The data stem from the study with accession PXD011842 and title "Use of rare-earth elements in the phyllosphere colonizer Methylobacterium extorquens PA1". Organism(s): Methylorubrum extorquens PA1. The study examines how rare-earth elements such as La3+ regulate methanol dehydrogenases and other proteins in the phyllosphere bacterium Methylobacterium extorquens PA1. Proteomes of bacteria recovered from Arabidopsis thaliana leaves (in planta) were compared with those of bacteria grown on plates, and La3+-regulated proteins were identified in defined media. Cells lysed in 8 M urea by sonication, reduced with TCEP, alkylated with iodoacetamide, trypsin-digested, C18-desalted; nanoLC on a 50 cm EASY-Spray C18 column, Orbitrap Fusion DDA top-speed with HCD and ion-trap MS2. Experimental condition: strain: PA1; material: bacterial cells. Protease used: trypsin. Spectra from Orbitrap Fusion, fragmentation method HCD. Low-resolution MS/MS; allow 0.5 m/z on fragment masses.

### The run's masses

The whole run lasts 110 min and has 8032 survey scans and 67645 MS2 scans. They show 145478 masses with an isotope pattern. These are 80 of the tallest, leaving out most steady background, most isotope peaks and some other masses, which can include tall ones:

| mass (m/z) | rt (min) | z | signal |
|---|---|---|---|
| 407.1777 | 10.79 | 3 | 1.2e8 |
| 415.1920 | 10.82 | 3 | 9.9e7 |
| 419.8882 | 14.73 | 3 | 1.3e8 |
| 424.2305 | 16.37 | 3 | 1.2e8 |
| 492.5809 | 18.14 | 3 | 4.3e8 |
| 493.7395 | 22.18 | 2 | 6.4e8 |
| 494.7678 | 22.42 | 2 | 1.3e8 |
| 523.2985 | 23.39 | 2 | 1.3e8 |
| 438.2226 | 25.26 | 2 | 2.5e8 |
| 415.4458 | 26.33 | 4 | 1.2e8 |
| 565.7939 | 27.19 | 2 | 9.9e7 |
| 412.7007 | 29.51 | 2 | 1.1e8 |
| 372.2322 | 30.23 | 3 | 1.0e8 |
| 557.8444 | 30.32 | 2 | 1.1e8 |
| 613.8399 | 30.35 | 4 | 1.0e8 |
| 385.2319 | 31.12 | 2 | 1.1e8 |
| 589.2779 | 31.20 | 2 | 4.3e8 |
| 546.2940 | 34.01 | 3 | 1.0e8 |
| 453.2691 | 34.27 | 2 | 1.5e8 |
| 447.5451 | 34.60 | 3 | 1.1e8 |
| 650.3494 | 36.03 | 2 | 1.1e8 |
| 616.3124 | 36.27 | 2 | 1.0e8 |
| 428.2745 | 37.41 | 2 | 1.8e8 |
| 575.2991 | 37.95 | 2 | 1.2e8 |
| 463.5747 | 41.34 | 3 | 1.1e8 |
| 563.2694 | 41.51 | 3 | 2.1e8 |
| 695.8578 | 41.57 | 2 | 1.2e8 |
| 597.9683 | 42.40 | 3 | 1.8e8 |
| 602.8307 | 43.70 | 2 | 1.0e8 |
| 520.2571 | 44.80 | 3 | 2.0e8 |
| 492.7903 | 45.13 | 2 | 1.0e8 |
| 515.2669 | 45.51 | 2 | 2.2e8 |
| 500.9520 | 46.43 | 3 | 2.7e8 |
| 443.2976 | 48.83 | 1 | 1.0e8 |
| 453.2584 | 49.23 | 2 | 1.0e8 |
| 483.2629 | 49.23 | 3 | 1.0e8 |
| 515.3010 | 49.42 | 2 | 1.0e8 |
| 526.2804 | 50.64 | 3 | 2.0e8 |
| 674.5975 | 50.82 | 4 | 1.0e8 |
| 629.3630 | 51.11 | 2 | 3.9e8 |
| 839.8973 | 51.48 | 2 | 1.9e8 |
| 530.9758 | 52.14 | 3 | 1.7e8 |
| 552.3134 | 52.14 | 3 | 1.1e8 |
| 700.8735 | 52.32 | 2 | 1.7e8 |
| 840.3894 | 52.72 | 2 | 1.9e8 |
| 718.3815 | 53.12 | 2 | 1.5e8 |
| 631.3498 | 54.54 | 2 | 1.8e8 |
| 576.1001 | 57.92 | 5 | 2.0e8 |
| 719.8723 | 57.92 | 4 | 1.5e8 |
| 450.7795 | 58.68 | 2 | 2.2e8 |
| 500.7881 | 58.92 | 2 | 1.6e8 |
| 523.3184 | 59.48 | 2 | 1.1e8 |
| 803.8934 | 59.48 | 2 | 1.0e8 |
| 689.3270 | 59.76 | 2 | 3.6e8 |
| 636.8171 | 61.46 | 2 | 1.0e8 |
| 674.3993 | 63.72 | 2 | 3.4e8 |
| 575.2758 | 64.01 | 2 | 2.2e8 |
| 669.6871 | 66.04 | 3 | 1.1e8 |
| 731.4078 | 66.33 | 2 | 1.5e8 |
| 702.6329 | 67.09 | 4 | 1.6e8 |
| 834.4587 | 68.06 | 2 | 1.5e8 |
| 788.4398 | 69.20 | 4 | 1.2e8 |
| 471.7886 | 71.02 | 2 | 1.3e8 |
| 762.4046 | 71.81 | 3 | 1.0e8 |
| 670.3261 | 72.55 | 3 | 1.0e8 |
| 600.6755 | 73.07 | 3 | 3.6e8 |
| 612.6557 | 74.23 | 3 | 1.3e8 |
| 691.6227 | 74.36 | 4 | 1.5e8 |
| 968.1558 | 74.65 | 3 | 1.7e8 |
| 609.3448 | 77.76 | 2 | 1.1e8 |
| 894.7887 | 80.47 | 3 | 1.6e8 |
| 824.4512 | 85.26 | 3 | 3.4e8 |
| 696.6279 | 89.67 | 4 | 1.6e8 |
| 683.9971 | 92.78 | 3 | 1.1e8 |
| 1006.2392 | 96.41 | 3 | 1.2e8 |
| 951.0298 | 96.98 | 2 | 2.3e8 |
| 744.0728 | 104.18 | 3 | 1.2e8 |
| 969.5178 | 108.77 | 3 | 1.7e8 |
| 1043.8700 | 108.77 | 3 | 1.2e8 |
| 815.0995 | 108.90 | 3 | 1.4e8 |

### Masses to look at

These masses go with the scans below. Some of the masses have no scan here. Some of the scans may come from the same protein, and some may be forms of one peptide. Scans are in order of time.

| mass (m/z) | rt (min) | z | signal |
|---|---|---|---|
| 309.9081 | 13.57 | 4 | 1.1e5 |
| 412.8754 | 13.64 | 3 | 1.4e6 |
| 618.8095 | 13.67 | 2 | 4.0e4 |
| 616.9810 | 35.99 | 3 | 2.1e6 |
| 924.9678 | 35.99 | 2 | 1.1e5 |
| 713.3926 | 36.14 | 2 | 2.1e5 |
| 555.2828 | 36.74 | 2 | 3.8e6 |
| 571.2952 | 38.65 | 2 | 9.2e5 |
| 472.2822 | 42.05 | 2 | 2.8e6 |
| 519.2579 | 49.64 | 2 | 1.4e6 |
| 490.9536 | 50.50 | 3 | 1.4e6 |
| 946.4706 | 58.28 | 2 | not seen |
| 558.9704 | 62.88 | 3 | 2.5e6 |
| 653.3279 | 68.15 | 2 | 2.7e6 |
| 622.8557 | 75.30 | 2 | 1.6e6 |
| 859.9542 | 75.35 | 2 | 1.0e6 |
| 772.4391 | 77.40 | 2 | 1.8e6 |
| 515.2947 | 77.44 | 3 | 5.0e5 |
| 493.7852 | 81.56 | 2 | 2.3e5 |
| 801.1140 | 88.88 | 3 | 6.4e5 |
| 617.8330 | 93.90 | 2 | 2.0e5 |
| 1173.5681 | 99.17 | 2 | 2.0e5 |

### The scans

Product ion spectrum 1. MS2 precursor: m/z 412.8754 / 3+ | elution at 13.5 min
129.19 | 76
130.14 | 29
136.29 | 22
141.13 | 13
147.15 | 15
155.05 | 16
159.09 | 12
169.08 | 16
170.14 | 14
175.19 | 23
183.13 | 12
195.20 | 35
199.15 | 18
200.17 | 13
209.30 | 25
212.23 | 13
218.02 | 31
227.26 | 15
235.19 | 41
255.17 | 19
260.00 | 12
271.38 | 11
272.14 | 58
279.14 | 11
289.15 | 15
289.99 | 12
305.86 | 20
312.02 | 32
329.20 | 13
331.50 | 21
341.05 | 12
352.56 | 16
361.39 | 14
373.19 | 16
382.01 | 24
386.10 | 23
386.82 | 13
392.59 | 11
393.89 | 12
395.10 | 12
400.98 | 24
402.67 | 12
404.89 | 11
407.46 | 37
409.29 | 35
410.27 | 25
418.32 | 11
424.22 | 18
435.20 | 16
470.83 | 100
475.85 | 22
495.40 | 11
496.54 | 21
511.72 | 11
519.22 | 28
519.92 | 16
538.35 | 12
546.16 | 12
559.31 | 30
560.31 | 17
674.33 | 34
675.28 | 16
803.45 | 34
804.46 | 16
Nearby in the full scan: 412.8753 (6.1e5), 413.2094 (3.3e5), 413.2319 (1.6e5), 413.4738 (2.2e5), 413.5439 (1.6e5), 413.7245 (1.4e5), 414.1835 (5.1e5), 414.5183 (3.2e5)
Peptide candidates:
#1 KAPHEDWTPR	99%
From: Alpha-1,4 glucan phosphorylase (Mchl_2304, B7KYE1, Methylorubrum extorquens)
Marked peaks: 159.09 -> immonium W, 175.19 -> y(1), 183.13 -> b(2)-17, 218.02 -> b(4)^2+, 255.17 -> y(2)-17, 272.14 -> y(2), 373.19 -> y(3), 402.67 -> y(6)^2+, 470.83 -> y(7)^2+, 519.22 -> y(8)^2+, 559.31 -> y(4), 674.33 -> y(5), 675.28 -> y(5) iso1, 803.45 -> y(6), 804.46 -> y(6) iso1

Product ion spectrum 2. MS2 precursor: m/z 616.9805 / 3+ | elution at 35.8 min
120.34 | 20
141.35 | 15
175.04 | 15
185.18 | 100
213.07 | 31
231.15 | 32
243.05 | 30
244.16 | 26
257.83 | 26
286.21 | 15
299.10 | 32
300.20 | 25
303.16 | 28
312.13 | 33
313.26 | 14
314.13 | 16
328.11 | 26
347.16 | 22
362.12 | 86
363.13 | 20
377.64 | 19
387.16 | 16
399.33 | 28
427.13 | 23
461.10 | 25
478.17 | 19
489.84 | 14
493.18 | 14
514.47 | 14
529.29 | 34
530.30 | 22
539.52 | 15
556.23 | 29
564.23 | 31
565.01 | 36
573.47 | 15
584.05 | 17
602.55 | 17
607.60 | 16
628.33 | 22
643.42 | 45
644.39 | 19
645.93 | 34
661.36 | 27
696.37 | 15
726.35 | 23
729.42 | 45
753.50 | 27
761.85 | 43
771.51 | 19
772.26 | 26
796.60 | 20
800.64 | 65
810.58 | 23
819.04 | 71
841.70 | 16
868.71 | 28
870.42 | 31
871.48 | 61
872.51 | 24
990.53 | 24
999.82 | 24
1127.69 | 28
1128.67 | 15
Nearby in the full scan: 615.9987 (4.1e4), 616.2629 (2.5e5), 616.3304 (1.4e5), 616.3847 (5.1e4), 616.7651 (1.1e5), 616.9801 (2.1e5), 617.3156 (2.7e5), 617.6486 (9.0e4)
Peptide candidates:
#1 IVDAC(cam)YGAQAATVPEKR	99%
From: Alpha-1,4 glucan phosphorylase (Mchl_2304, B7KYE1, Methylorubrum extorquens)
Marked peaks: 175.04 -> y(1), 185.18 -> a(2), 213.07 -> b(2), 286.21 -> y(2)-17, 303.16 -> y(2), 328.11 -> b(3), 399.33 -> b(4), 489.84 -> b(9)^2+, 529.29 -> y(4), 564.23 -> y(11)^2+, 628.33 -> y(5), 645.93 -> y(12)^2+, 726.35 -> y(13)^2+, 729.42 -> y(6), 761.85 -> y(14)^2+, 800.64 -> y(7), 819.04 -> y(15)^2+, 868.71 -> y(16)^2+, 871.48 -> y(8), 872.51 -> y(8) iso1, 1127.69 -> y(11), 1128.67 -> y(11) iso1

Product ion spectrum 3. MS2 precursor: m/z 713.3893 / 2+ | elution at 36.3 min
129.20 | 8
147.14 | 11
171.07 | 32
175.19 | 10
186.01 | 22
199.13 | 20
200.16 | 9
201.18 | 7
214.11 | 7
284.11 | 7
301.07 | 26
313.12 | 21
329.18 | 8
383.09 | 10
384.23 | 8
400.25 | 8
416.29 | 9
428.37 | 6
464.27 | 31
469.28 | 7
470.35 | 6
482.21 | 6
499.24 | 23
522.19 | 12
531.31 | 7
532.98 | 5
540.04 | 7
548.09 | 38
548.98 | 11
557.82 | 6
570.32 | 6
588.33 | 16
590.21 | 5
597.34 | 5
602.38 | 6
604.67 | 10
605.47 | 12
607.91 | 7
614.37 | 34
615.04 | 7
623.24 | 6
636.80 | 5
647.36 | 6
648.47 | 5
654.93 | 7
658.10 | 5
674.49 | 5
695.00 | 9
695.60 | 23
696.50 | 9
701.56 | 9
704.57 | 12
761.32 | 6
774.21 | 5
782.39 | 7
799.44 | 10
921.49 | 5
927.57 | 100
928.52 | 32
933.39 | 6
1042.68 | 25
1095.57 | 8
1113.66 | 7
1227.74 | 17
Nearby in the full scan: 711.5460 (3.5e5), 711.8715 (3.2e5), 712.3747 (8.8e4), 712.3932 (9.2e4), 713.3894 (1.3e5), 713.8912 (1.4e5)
Peptide candidates:
#1 VVNADPEIGDRLK	99%
From: Alpha-1,4 glucan phosphorylase (Mchl_2304, B7KYE1, Methylorubrum extorquens)
Marked peaks: 129.20 -> y(1)-18, 147.14 -> y(1), 171.07 -> a(2), 199.13 -> b(2), 313.12 -> b(3), 384.23 -> b(4), 416.29 -> y(3), 464.27 -> y(8)^2+, 482.21 -> b(5)-17, 499.24 -> b(5), 531.31 -> y(4), 570.32 -> y(5)-18, 588.33 -> y(5), 605.47 -> y(11)-18^2+, 614.37 -> y(11)^2+, 654.93 -> y(12)-18^2+, 701.56 -> y(6), 704.57 -> p-18^2+, 927.57 -> y(8), 928.52 -> y(8) iso1, 1042.68 -> y(9), 1095.57 -> y(10)-18, 1113.66 -> y(10), 1227.74 -> y(11)

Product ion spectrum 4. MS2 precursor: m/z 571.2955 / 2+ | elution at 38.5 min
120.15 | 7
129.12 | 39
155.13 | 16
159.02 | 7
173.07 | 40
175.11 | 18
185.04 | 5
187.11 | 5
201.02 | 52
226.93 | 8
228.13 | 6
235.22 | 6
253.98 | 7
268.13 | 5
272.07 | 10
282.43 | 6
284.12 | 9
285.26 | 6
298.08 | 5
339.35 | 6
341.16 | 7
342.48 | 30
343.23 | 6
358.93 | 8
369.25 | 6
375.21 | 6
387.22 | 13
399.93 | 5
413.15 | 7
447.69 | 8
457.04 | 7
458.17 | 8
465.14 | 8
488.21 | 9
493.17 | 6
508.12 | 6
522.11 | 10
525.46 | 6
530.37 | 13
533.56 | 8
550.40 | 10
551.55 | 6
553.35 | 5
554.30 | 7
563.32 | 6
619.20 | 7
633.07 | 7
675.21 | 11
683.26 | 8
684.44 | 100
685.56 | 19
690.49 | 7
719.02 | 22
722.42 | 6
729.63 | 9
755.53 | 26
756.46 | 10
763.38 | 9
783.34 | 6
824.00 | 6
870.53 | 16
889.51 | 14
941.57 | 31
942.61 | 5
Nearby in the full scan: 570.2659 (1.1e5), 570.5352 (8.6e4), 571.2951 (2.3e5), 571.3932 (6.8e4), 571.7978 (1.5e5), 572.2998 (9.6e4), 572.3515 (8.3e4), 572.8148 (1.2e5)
Peptide candidates:
#1 AEADAPVELAR	99%
From: Alpha-1,4 glucan phosphorylase (Mchl_2304, B7KYE1, Methylorubrum extorquens)
Marked peaks: 173.07 -> a(2), 175.11 -> y(1), 201.02 -> b(2), 272.07 -> b(3), 387.22 -> b(4), 458.17 -> b(5), 488.21 -> y(4), 684.44 -> y(6), 685.56 -> y(6) iso1, 755.53 -> y(7), 756.46 -> y(7) iso1, 783.34 -> b(8), 870.53 -> y(8), 941.57 -> y(9), 942.61 -> y(9) iso1

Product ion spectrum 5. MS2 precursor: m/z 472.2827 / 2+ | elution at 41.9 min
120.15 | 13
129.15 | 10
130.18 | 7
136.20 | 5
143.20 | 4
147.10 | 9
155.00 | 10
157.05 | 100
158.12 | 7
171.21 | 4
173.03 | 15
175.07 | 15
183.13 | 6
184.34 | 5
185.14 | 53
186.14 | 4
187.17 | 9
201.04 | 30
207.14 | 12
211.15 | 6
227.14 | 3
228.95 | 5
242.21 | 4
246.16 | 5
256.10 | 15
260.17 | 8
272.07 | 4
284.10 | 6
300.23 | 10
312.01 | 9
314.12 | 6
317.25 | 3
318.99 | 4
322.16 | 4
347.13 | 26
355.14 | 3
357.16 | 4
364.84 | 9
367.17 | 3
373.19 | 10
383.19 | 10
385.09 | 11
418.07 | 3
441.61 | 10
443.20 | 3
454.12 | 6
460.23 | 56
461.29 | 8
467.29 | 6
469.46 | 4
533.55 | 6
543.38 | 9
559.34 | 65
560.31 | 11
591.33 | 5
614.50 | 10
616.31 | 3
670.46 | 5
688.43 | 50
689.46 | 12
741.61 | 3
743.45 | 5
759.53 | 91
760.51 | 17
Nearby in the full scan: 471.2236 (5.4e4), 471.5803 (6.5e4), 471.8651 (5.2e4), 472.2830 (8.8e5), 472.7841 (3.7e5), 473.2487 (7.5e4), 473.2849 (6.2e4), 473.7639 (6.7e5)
Peptide candidates:
#1 ALAEVITAR	99%
From: Orotate phosphoribosyltransferase (pyrE, A9VYY9, Methylorubrum extorquens)
Marked peaks: 157.05 -> a(2), 175.07 -> y(1), 185.14 -> b(2), 246.16 -> y(2), 256.10 -> b(3), 347.13 -> y(3), 357.16 -> a(4), 367.17 -> b(4)-18, 385.09 -> b(4), 443.20 -> y(4)-17, 460.23 -> y(4), 461.29 -> y(4) iso1, 559.34 -> y(5), 560.31 -> y(5) iso1, 688.43 -> y(6), 689.46 -> y(6) iso1, 759.53 -> y(7), 760.51 -> y(7) iso1

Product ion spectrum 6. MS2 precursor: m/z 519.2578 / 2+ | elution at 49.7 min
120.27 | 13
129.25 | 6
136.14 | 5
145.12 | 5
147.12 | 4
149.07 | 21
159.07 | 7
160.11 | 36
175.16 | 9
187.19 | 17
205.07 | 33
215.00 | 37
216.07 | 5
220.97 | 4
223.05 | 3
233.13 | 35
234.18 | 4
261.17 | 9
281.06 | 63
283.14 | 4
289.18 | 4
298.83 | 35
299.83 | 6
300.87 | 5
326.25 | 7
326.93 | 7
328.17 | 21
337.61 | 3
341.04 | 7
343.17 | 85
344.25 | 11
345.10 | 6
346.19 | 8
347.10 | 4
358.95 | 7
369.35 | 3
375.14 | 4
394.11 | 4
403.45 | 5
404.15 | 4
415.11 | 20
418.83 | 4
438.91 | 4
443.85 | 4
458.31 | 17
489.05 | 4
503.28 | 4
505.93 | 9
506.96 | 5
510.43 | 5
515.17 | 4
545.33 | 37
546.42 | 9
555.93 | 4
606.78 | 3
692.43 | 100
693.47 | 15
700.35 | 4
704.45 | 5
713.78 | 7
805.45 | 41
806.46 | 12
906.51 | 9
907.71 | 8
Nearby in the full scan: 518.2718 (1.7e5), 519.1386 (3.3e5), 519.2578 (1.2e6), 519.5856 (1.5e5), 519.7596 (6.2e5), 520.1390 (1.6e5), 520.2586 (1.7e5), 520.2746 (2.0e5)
Peptide candidates:
#1 MTIFSDPAR	99%
From: Orotate phosphoribosyltransferase (pyrE, A9VYY9, Methylorubrum extorquens)
Marked peaks: 120.27 -> immonium F, 175.16 -> y(1), 205.07 -> a(2), 233.13 -> b(2), 326.25 -> y(3)-17, 328.17 -> b(3)-18, 343.17 -> y(3), 346.19 -> b(3), 458.31 -> y(4), 510.43 -> p-18^2+, 545.33 -> y(5), 546.42 -> y(5) iso1, 692.43 -> y(6), 693.47 -> y(6) iso1, 805.45 -> y(7), 806.46 -> y(7) iso1, 906.51 -> y(8)

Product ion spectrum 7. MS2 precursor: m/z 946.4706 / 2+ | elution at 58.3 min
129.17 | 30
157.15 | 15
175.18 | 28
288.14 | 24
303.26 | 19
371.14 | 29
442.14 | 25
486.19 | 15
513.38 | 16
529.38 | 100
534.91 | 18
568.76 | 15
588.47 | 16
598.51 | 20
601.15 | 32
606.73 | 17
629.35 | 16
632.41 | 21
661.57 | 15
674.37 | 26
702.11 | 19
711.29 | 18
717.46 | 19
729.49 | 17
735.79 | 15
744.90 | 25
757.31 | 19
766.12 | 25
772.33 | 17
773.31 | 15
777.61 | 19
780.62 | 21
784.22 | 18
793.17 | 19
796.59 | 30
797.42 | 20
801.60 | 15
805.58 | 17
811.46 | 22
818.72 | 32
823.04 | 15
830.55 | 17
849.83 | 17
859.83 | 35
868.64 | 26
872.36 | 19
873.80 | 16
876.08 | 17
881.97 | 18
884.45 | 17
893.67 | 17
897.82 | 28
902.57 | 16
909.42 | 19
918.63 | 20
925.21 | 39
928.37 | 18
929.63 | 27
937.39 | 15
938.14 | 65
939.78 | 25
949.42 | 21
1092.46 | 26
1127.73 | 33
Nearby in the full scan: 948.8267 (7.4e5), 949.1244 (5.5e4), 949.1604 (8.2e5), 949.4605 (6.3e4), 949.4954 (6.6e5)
Against scan 2, this peptide measures about 43.01 Da heavier. The peaks in common include scan 2's y(1), y(2), y(4), y(6), y(11), y(15)^2+ and y(16)^2+. Moved by the same mass: scan 2's b(3) to 371.14, b(4) to 442.14.
Peptide candidates:
#1 (carb)-IVDAC(cam)YGAQAATVPEKR	90%
From: Alpha-1,4 glucan phosphorylase (Mchl_2304, B7KYE1, Methylorubrum extorquens)
Marked peaks: 129.17 -> a(1), 157.15 -> b(1), 175.18 -> y(1), 303.26 -> y(2), 371.14 -> b(3), 442.14 -> b(4), 529.38 -> y(4), 729.49 -> y(6), 818.72 -> y(15)^2+, 859.83 -> b(16)^2+ or y(16)-18^2+, 868.64 -> y(16)^2+, 937.39 -> p-18^2+, 1092.46 -> b(10), 1127.73 -> y(11)

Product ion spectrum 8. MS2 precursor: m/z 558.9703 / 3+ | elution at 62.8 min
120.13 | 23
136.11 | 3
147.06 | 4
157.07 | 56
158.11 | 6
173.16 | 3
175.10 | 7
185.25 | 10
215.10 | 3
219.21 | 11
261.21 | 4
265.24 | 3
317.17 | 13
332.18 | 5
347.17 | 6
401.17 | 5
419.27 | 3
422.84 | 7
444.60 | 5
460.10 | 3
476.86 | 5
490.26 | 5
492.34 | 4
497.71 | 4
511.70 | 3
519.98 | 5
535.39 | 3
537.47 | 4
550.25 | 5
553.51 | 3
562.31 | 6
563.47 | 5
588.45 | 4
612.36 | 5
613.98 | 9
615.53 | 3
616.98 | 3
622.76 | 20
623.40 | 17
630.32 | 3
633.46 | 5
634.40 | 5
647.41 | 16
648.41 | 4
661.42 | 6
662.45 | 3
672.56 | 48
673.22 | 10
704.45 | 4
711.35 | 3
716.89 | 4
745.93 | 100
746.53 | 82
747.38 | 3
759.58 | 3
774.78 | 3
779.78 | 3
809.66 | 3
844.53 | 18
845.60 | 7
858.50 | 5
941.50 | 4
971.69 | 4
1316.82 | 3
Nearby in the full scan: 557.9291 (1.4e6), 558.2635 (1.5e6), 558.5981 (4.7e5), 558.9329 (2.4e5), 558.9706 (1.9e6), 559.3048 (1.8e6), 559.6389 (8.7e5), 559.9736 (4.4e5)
Peptide candidates:
#1 AIFVERDPGGPFTLR	99%
From: Orotate phosphoribosyltransferase (pyrE, A9VYY9, Methylorubrum extorquens)
Marked peaks: 120.13 -> immonium F, 157.07 -> a(2) or y(1)-18, 175.10 -> y(1), 185.25 -> b(2), 317.17 -> y(5)^2+, 332.18 -> b(3), 422.84 -> y(8)^2+, 613.98 -> y(11)-18^2+, 622.76 -> y(11)^2+, 633.46 -> y(5), 672.56 -> y(12)^2+, 745.93 -> y(13)^2+, 844.53 -> y(8), 845.60 -> y(8) iso1

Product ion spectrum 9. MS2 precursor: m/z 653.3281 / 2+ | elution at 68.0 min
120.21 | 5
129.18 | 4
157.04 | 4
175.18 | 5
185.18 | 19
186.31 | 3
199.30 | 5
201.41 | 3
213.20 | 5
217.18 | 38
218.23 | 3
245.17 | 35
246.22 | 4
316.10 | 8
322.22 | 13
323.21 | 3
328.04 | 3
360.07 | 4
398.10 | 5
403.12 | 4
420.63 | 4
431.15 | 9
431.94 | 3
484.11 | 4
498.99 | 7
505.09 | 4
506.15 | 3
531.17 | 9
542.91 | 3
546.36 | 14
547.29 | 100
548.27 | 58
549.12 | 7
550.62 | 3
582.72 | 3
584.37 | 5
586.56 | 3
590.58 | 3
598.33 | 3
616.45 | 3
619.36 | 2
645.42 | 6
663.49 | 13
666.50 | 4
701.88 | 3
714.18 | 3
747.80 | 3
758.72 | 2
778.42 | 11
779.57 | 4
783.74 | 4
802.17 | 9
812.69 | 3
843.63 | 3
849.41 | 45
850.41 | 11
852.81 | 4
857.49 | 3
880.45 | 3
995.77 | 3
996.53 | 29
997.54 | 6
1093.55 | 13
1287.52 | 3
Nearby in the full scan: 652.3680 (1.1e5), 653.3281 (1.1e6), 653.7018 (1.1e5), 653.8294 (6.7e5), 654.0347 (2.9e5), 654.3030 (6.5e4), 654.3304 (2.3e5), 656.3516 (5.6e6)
Peptide candidates:
#1 LVPFADDPEFR	99%
From: Alpha-1,4 glucan phosphorylase (Mchl_2304, B7KYE1, Methylorubrum extorquens)
Marked peaks: 120.21 -> immonium F, 175.18 -> y(1), 185.18 -> a(2), 213.20 -> b(2), 322.22 -> y(2), 531.17 -> y(4)-17, 547.29 -> y(9)^2+, 645.42 -> y(5)-18, 663.49 -> y(5), 778.42 -> y(6), 779.57 -> y(6) iso1, 849.41 -> y(7), 850.41 -> y(7) iso1, 996.53 -> y(8), 997.54 -> y(8) iso1, 1093.55 -> y(9)

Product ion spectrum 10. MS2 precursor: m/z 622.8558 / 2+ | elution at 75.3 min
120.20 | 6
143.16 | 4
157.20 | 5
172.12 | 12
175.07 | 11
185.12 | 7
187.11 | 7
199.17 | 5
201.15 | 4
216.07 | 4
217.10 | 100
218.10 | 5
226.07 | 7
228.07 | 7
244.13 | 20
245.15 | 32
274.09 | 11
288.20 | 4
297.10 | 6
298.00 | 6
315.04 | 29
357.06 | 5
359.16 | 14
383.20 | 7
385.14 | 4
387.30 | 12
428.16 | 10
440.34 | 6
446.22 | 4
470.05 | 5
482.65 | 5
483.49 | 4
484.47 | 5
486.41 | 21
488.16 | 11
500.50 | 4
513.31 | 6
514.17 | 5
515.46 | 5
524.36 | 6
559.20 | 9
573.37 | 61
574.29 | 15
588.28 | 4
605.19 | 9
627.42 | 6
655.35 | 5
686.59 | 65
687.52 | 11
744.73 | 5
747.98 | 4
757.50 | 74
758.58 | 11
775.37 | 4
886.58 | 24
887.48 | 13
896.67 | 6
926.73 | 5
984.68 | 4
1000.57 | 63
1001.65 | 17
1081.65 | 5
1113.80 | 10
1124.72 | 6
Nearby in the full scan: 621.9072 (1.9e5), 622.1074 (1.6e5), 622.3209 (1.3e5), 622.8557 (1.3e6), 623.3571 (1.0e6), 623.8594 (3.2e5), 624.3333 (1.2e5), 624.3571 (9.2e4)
Peptide candidates:
#1 MLNEALSVLVR	99%
From: Alpha-1,4 glucan phosphorylase (Mchl_2304, B7KYE1, Methylorubrum extorquens)
Marked peaks: 157.20 -> y(1)-18, 175.07 -> y(1), 217.10 -> a(2), 245.15 -> b(2), 274.09 -> y(2), 359.16 -> b(3), 387.30 -> y(3), 486.41 -> y(4), 488.16 -> b(4), 559.20 -> b(5), 573.37 -> y(5), 574.29 -> y(5) iso1, 655.35 -> b(6)-17, 686.59 -> y(6), 687.52 -> y(6) iso1, 757.50 -> y(7), 758.58 -> y(7) iso1, 886.58 -> y(8), 887.48 -> y(8) iso1, 1000.57 -> y(9), 1001.65 -> y(9) iso1, 1113.80 -> y(10)

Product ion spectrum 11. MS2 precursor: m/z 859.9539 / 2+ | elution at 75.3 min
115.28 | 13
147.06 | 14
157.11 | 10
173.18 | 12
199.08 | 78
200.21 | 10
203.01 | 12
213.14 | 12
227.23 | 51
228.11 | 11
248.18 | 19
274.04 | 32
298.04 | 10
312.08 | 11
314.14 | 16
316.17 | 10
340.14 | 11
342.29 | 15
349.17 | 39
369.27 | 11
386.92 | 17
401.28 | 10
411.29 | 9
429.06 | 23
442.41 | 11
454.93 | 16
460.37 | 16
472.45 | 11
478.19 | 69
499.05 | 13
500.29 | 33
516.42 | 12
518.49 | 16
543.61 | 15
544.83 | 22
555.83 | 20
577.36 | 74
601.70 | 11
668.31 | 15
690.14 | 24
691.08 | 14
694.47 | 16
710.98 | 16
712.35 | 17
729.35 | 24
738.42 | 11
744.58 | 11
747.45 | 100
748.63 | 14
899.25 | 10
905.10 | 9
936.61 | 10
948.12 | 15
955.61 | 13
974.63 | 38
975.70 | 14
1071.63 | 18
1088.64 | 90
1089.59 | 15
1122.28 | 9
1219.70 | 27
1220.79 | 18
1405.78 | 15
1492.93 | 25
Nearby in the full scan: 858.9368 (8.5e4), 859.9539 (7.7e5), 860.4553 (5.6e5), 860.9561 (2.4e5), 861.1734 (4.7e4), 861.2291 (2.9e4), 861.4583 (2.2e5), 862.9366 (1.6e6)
Peptide candidates:
#1 LLSDAMNNLGLVETTK	99%
From: Alpha-1,4 glucan phosphorylase (Mchl_2304, B7KYE1, Methylorubrum extorquens)
Marked peaks: 147.06 -> y(1), 199.08 -> a(2), 227.23 -> b(2), 248.18 -> y(2), 314.14 -> b(3), 349.17 -> y(3), 401.28 -> a(4), 411.29 -> b(4)-18, 478.19 -> y(4), 500.29 -> b(5), 544.83 -> y(10)^2+, 577.36 -> y(5), 729.35 -> y(7)-18, 747.45 -> y(7), 748.63 -> y(7) iso1, 974.63 -> y(9), 975.70 -> y(9) iso1, 1071.63 -> y(10)-17, 1088.64 -> y(10), 1089.59 -> y(10) iso1, 1219.70 -> y(11), 1220.79 -> y(11) iso1, 1405.78 -> y(13)

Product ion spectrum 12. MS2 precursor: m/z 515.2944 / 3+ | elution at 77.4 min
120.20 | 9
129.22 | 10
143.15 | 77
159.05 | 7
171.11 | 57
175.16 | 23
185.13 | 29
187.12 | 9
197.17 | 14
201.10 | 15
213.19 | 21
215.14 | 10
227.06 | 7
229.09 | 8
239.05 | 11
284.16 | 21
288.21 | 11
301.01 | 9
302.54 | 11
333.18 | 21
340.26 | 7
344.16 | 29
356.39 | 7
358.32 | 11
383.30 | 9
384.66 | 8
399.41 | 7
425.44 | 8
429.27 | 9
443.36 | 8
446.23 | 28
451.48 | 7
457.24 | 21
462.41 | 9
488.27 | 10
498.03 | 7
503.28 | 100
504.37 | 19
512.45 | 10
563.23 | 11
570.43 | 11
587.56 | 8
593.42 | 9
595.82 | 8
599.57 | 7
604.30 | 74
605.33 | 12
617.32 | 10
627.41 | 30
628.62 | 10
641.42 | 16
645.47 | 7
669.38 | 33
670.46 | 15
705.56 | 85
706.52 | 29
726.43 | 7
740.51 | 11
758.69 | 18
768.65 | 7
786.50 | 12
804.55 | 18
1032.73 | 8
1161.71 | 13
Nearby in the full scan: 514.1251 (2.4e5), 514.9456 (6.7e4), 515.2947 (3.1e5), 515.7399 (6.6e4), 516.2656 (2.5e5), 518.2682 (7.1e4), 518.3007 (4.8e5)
Peptide candidates:
#1 AVIVEDIVTTGLSAR	99%
From: Orotate phosphoribosyltransferase (pyrE, A9VYY9, Methylorubrum extorquens)
Marked peaks: 143.15 -> a(2), 171.11 -> b(2), 175.16 -> y(1), 229.09 -> y(2)-17, 284.16 -> b(3), 333.18 -> y(3), 344.16 -> y(7)-18^2+, 383.30 -> b(4), 429.27 -> y(4)-17, 446.23 -> y(4), 503.28 -> y(5), 504.37 -> y(5) iso1, 512.45 -> b(10)-18^2+ or b(5), 604.30 -> y(6), 605.33 -> y(6) iso1, 627.41 -> b(6), 705.56 -> y(7), 706.52 -> y(7) iso1, 740.51 -> b(7), 804.55 -> y(8), 1161.71 -> y(11)

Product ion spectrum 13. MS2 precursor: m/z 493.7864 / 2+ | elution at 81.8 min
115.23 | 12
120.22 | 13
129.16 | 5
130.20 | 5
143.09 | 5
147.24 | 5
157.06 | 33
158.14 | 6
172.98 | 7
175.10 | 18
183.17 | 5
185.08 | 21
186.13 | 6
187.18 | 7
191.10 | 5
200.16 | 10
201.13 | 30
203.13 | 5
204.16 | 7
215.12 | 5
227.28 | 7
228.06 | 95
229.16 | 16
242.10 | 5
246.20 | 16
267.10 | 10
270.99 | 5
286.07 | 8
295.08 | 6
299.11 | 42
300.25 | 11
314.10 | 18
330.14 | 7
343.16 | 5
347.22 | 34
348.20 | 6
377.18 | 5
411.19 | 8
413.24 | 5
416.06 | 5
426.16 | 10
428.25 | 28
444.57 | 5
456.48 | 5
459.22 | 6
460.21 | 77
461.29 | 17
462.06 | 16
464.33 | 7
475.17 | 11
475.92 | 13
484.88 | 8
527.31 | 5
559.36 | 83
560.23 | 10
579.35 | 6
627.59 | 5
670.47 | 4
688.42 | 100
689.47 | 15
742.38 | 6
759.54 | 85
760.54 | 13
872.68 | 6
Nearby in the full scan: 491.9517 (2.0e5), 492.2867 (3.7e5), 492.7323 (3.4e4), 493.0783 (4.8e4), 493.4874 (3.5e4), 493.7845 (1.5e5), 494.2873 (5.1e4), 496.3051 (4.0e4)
Against scan 5, the neutral mass is about 43.01 Da heavier. Recurring here: scan 5's y(1), y(2), y(3), y(4), y(5), y(6) and y(7). Shifted by that mass: that scan's b(2) to 228.06, b(3) to 299.11, b(4) to 428.25.
Peptide candidates:
#1 (carb)-ALAEVITAR	90%
From: Orotate phosphoribosyltransferase (pyrE, A9VYY9, Methylorubrum extorquens)
Marked peaks: 157.06 -> y(1)-18, 175.10 -> y(1), 200.16 -> a(2), 228.06 -> b(2), 246.20 -> y(2), 299.11 -> b(3), 330.14 -> y(3)-17, 347.22 -> y(3), 428.25 -> b(4), 460.21 -> y(4), 461.29 -> y(4) iso1, 484.88 -> p-18^2+, 527.31 -> b(5), 559.36 -> y(5), 560.23 -> y(5) iso1, 670.47 -> y(6)-18, 688.42 -> y(6), 689.47 -> y(6) iso1, 742.38 -> y(7)-17, 759.54 -> y(7), 760.54 -> y(7) iso1, 872.68 -> y(8)

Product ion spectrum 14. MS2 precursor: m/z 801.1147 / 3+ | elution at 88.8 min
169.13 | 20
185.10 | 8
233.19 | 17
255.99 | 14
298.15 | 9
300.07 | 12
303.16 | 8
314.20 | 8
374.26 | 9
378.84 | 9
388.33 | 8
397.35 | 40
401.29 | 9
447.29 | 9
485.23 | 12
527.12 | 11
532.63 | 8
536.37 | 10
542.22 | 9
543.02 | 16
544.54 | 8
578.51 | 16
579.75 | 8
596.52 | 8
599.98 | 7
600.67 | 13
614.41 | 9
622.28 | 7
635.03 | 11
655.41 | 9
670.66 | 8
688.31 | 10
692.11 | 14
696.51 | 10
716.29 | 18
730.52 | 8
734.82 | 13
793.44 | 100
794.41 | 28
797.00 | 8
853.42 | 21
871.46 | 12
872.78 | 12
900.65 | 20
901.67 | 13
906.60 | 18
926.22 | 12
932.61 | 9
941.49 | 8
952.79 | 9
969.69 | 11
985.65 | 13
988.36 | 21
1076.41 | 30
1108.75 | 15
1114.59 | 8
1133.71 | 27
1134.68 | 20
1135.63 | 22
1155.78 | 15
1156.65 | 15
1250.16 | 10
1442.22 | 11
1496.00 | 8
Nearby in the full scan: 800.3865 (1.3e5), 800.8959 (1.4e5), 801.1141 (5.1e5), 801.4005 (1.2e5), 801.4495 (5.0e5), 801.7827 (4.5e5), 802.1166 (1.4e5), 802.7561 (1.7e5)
Peptide candidates:
#1 FGRIDIVVSPAIGGIIPGYETAR	98%
From: Orotate phosphoribosyltransferase (pyrE, A9VYY9, Methylorubrum extorquens)
Marked peaks: 397.35 -> y(7)^2+, 401.29 -> b(7)^2+, 543.02 -> b(10)^2+, 578.51 -> b(11)^2+, 622.28 -> y(5)-17, 635.03 -> b(12)^2+, 692.11 -> b(14)^2+, 696.51 -> y(6), 793.44 -> y(7), 794.41 -> y(7) iso1, 900.65 -> b(8), 901.67 -> b(8) iso1, 906.60 -> y(8), 969.69 -> b(9)-18, 1114.59 -> b(22)^2+, 1133.71 -> y(11), 1134.68 -> y(11) iso1, 1155.78 -> b(11), 1496.00 -> b(15)

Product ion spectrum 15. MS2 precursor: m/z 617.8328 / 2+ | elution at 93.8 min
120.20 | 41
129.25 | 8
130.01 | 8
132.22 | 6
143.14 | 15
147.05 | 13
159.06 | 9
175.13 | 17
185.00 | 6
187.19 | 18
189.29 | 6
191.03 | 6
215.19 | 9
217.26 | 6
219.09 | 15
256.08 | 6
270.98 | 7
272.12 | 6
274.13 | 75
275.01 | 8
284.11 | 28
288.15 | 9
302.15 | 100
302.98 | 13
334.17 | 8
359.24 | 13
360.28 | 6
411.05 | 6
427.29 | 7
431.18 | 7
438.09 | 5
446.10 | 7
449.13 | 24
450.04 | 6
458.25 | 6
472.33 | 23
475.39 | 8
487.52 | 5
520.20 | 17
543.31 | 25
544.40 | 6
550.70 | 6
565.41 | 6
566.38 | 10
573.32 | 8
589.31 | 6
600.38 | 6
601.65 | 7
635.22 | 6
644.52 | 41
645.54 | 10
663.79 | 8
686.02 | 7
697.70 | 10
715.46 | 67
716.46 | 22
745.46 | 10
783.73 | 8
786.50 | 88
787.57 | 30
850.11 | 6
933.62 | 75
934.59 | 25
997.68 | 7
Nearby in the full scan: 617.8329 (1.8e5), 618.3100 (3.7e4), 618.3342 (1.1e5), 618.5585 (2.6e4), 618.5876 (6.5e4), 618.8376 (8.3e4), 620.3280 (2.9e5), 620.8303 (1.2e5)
Peptide candidates:
#1 DWFAATALALR	99%
From: Alpha-1,4 glucan phosphorylase (Mchl_2304, B7KYE1, Methylorubrum extorquens)
Marked peaks: 120.20 -> immonium F, 159.06 -> immonium W, 175.13 -> y(1), 274.13 -> a(2), 284.11 -> b(2)-18, 288.15 -> y(2), 302.15 -> b(2), 359.24 -> y(3), 431.18 -> b(3)-18, 449.13 -> b(3), 450.04 -> b(3) iso1, 472.33 -> y(4), 520.20 -> b(4), 543.31 -> y(5), 544.40 -> y(5) iso1, 573.32 -> b(5)-18, 644.52 -> y(6), 645.54 -> y(6) iso1, 715.46 -> y(7), 716.46 -> y(7) iso1, 786.50 -> y(8), 787.57 -> y(8) iso1, 933.62 -> y(9), 934.59 -> y(9) iso1

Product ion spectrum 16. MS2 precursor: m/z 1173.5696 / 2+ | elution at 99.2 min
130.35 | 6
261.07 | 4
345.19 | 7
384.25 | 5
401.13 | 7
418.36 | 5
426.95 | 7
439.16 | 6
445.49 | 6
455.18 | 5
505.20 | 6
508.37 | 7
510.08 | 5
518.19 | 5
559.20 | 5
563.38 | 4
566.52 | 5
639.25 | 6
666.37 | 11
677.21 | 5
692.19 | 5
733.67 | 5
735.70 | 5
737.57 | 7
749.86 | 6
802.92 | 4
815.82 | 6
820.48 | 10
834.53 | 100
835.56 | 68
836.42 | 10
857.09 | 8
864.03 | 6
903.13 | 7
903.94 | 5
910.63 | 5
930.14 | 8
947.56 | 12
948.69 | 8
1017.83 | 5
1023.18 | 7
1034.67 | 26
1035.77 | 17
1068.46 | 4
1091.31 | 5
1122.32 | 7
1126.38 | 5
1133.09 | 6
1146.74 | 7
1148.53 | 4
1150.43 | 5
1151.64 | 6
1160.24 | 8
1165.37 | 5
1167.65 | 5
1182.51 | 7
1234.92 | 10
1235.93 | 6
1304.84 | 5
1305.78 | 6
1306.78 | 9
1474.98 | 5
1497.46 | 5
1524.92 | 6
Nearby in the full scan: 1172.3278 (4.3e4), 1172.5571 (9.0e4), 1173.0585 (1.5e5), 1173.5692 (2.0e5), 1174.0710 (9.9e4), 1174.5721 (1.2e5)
Peptide candidates:
#1 LAAC(cam)FMESMASLSIPATGYGIR	99%
From: Alpha-1,4 glucan phosphorylase (Mchl_2304, B7KYE1, Methylorubrum extorquens)
Marked peaks: 345.19 -> y(3), 508.37 -> y(4), 563.38 -> b(5), 666.37 -> y(6) or a(6), 737.57 -> y(7), 834.53 -> y(8), 835.56 -> y(8) iso1, 947.56 -> y(9), 948.69 -> y(9) iso1, 1034.67 -> y(10), 1035.77 -> y(10) iso1, 1234.92 -> y(12), 1235.93 -> y(12) iso1, 1305.78 -> y(13)

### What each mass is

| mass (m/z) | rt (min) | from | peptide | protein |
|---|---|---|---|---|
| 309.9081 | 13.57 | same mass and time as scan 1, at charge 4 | KAPHEDWTPR | Alpha-1,4 glucan phosphorylase (B7KYE1) |
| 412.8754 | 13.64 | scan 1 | KAPHEDWTPR | Alpha-1,4 glucan phosphorylase (B7KYE1) |
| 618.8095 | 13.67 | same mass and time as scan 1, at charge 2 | KAPHEDWTPR | Alpha-1,4 glucan phosphorylase (B7KYE1) |
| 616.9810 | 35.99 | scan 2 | IVDAC(cam)YGAQAATVPEKR | Alpha-1,4 glucan phosphorylase (B7KYE1) |
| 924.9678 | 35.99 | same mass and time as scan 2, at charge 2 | IVDAC(cam)YGAQAATVPEKR | Alpha-1,4 glucan phosphorylase (B7KYE1) |
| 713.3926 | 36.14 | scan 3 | VVNADPEIGDRLK | Alpha-1,4 glucan phosphorylase (B7KYE1) |
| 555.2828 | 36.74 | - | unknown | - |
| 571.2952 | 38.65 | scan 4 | AEADAPVELAR | Alpha-1,4 glucan phosphorylase (B7KYE1) |
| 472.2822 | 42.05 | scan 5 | ALAEVITAR | pyrE |
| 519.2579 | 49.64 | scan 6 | MTIFSDPAR | pyrE |
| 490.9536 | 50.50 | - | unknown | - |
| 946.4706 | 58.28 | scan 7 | (carb)-IVDAC(cam)YGAQAATVPEKR | Alpha-1,4 glucan phosphorylase (B7KYE1) |
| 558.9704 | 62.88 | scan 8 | AIFVERDPGGPFTLR | pyrE |
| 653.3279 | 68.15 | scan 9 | LVPFADDPEFR | Alpha-1,4 glucan phosphorylase (B7KYE1) |
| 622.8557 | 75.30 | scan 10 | MLNEALSVLVR | Alpha-1,4 glucan phosphorylase (B7KYE1) |
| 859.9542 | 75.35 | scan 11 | LLSDAMNNLGLVETTK | Alpha-1,4 glucan phosphorylase (B7KYE1) |
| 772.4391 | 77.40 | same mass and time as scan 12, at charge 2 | AVIVEDIVTTGLSAR | pyrE |
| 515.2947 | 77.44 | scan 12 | AVIVEDIVTTGLSAR | pyrE |
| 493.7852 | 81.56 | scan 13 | (carb)-ALAEVITAR | pyrE |
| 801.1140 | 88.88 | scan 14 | FGRIDIVVSPAIGGIIPGYETAR | pyrE |
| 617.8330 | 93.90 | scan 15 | DWFAATALALR | Alpha-1,4 glucan phosphorylase (B7KYE1) |
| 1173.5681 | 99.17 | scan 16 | LAAC(cam)FMESMASLSIPATGYGIR | Alpha-1,4 glucan phosphorylase (B7KYE1) |

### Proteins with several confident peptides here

- Scans 1, 2, 3, 4, 7, 9, 10, 11, 15 and 16: 9 peptides of Alpha-1,4 glucan phosphorylase (Mchl_2304, B7KYE1, Methylorubrum extorquens). These scans cover residues 1-11, 69-79, 82-98, 111-126, 156-177, 268-278, 535-545, 606-615 and 643-655 of its 844 residues.
- Scans 5, 6, 8, 12, 13 and 14: 5 peptides of Orotate phosphoribosyltransferase (pyrE, A9VYY9, Methylorubrum extorquens). These scans cover residues 36-44, 51-82, 88-102 and 113-127 of its 196 residues.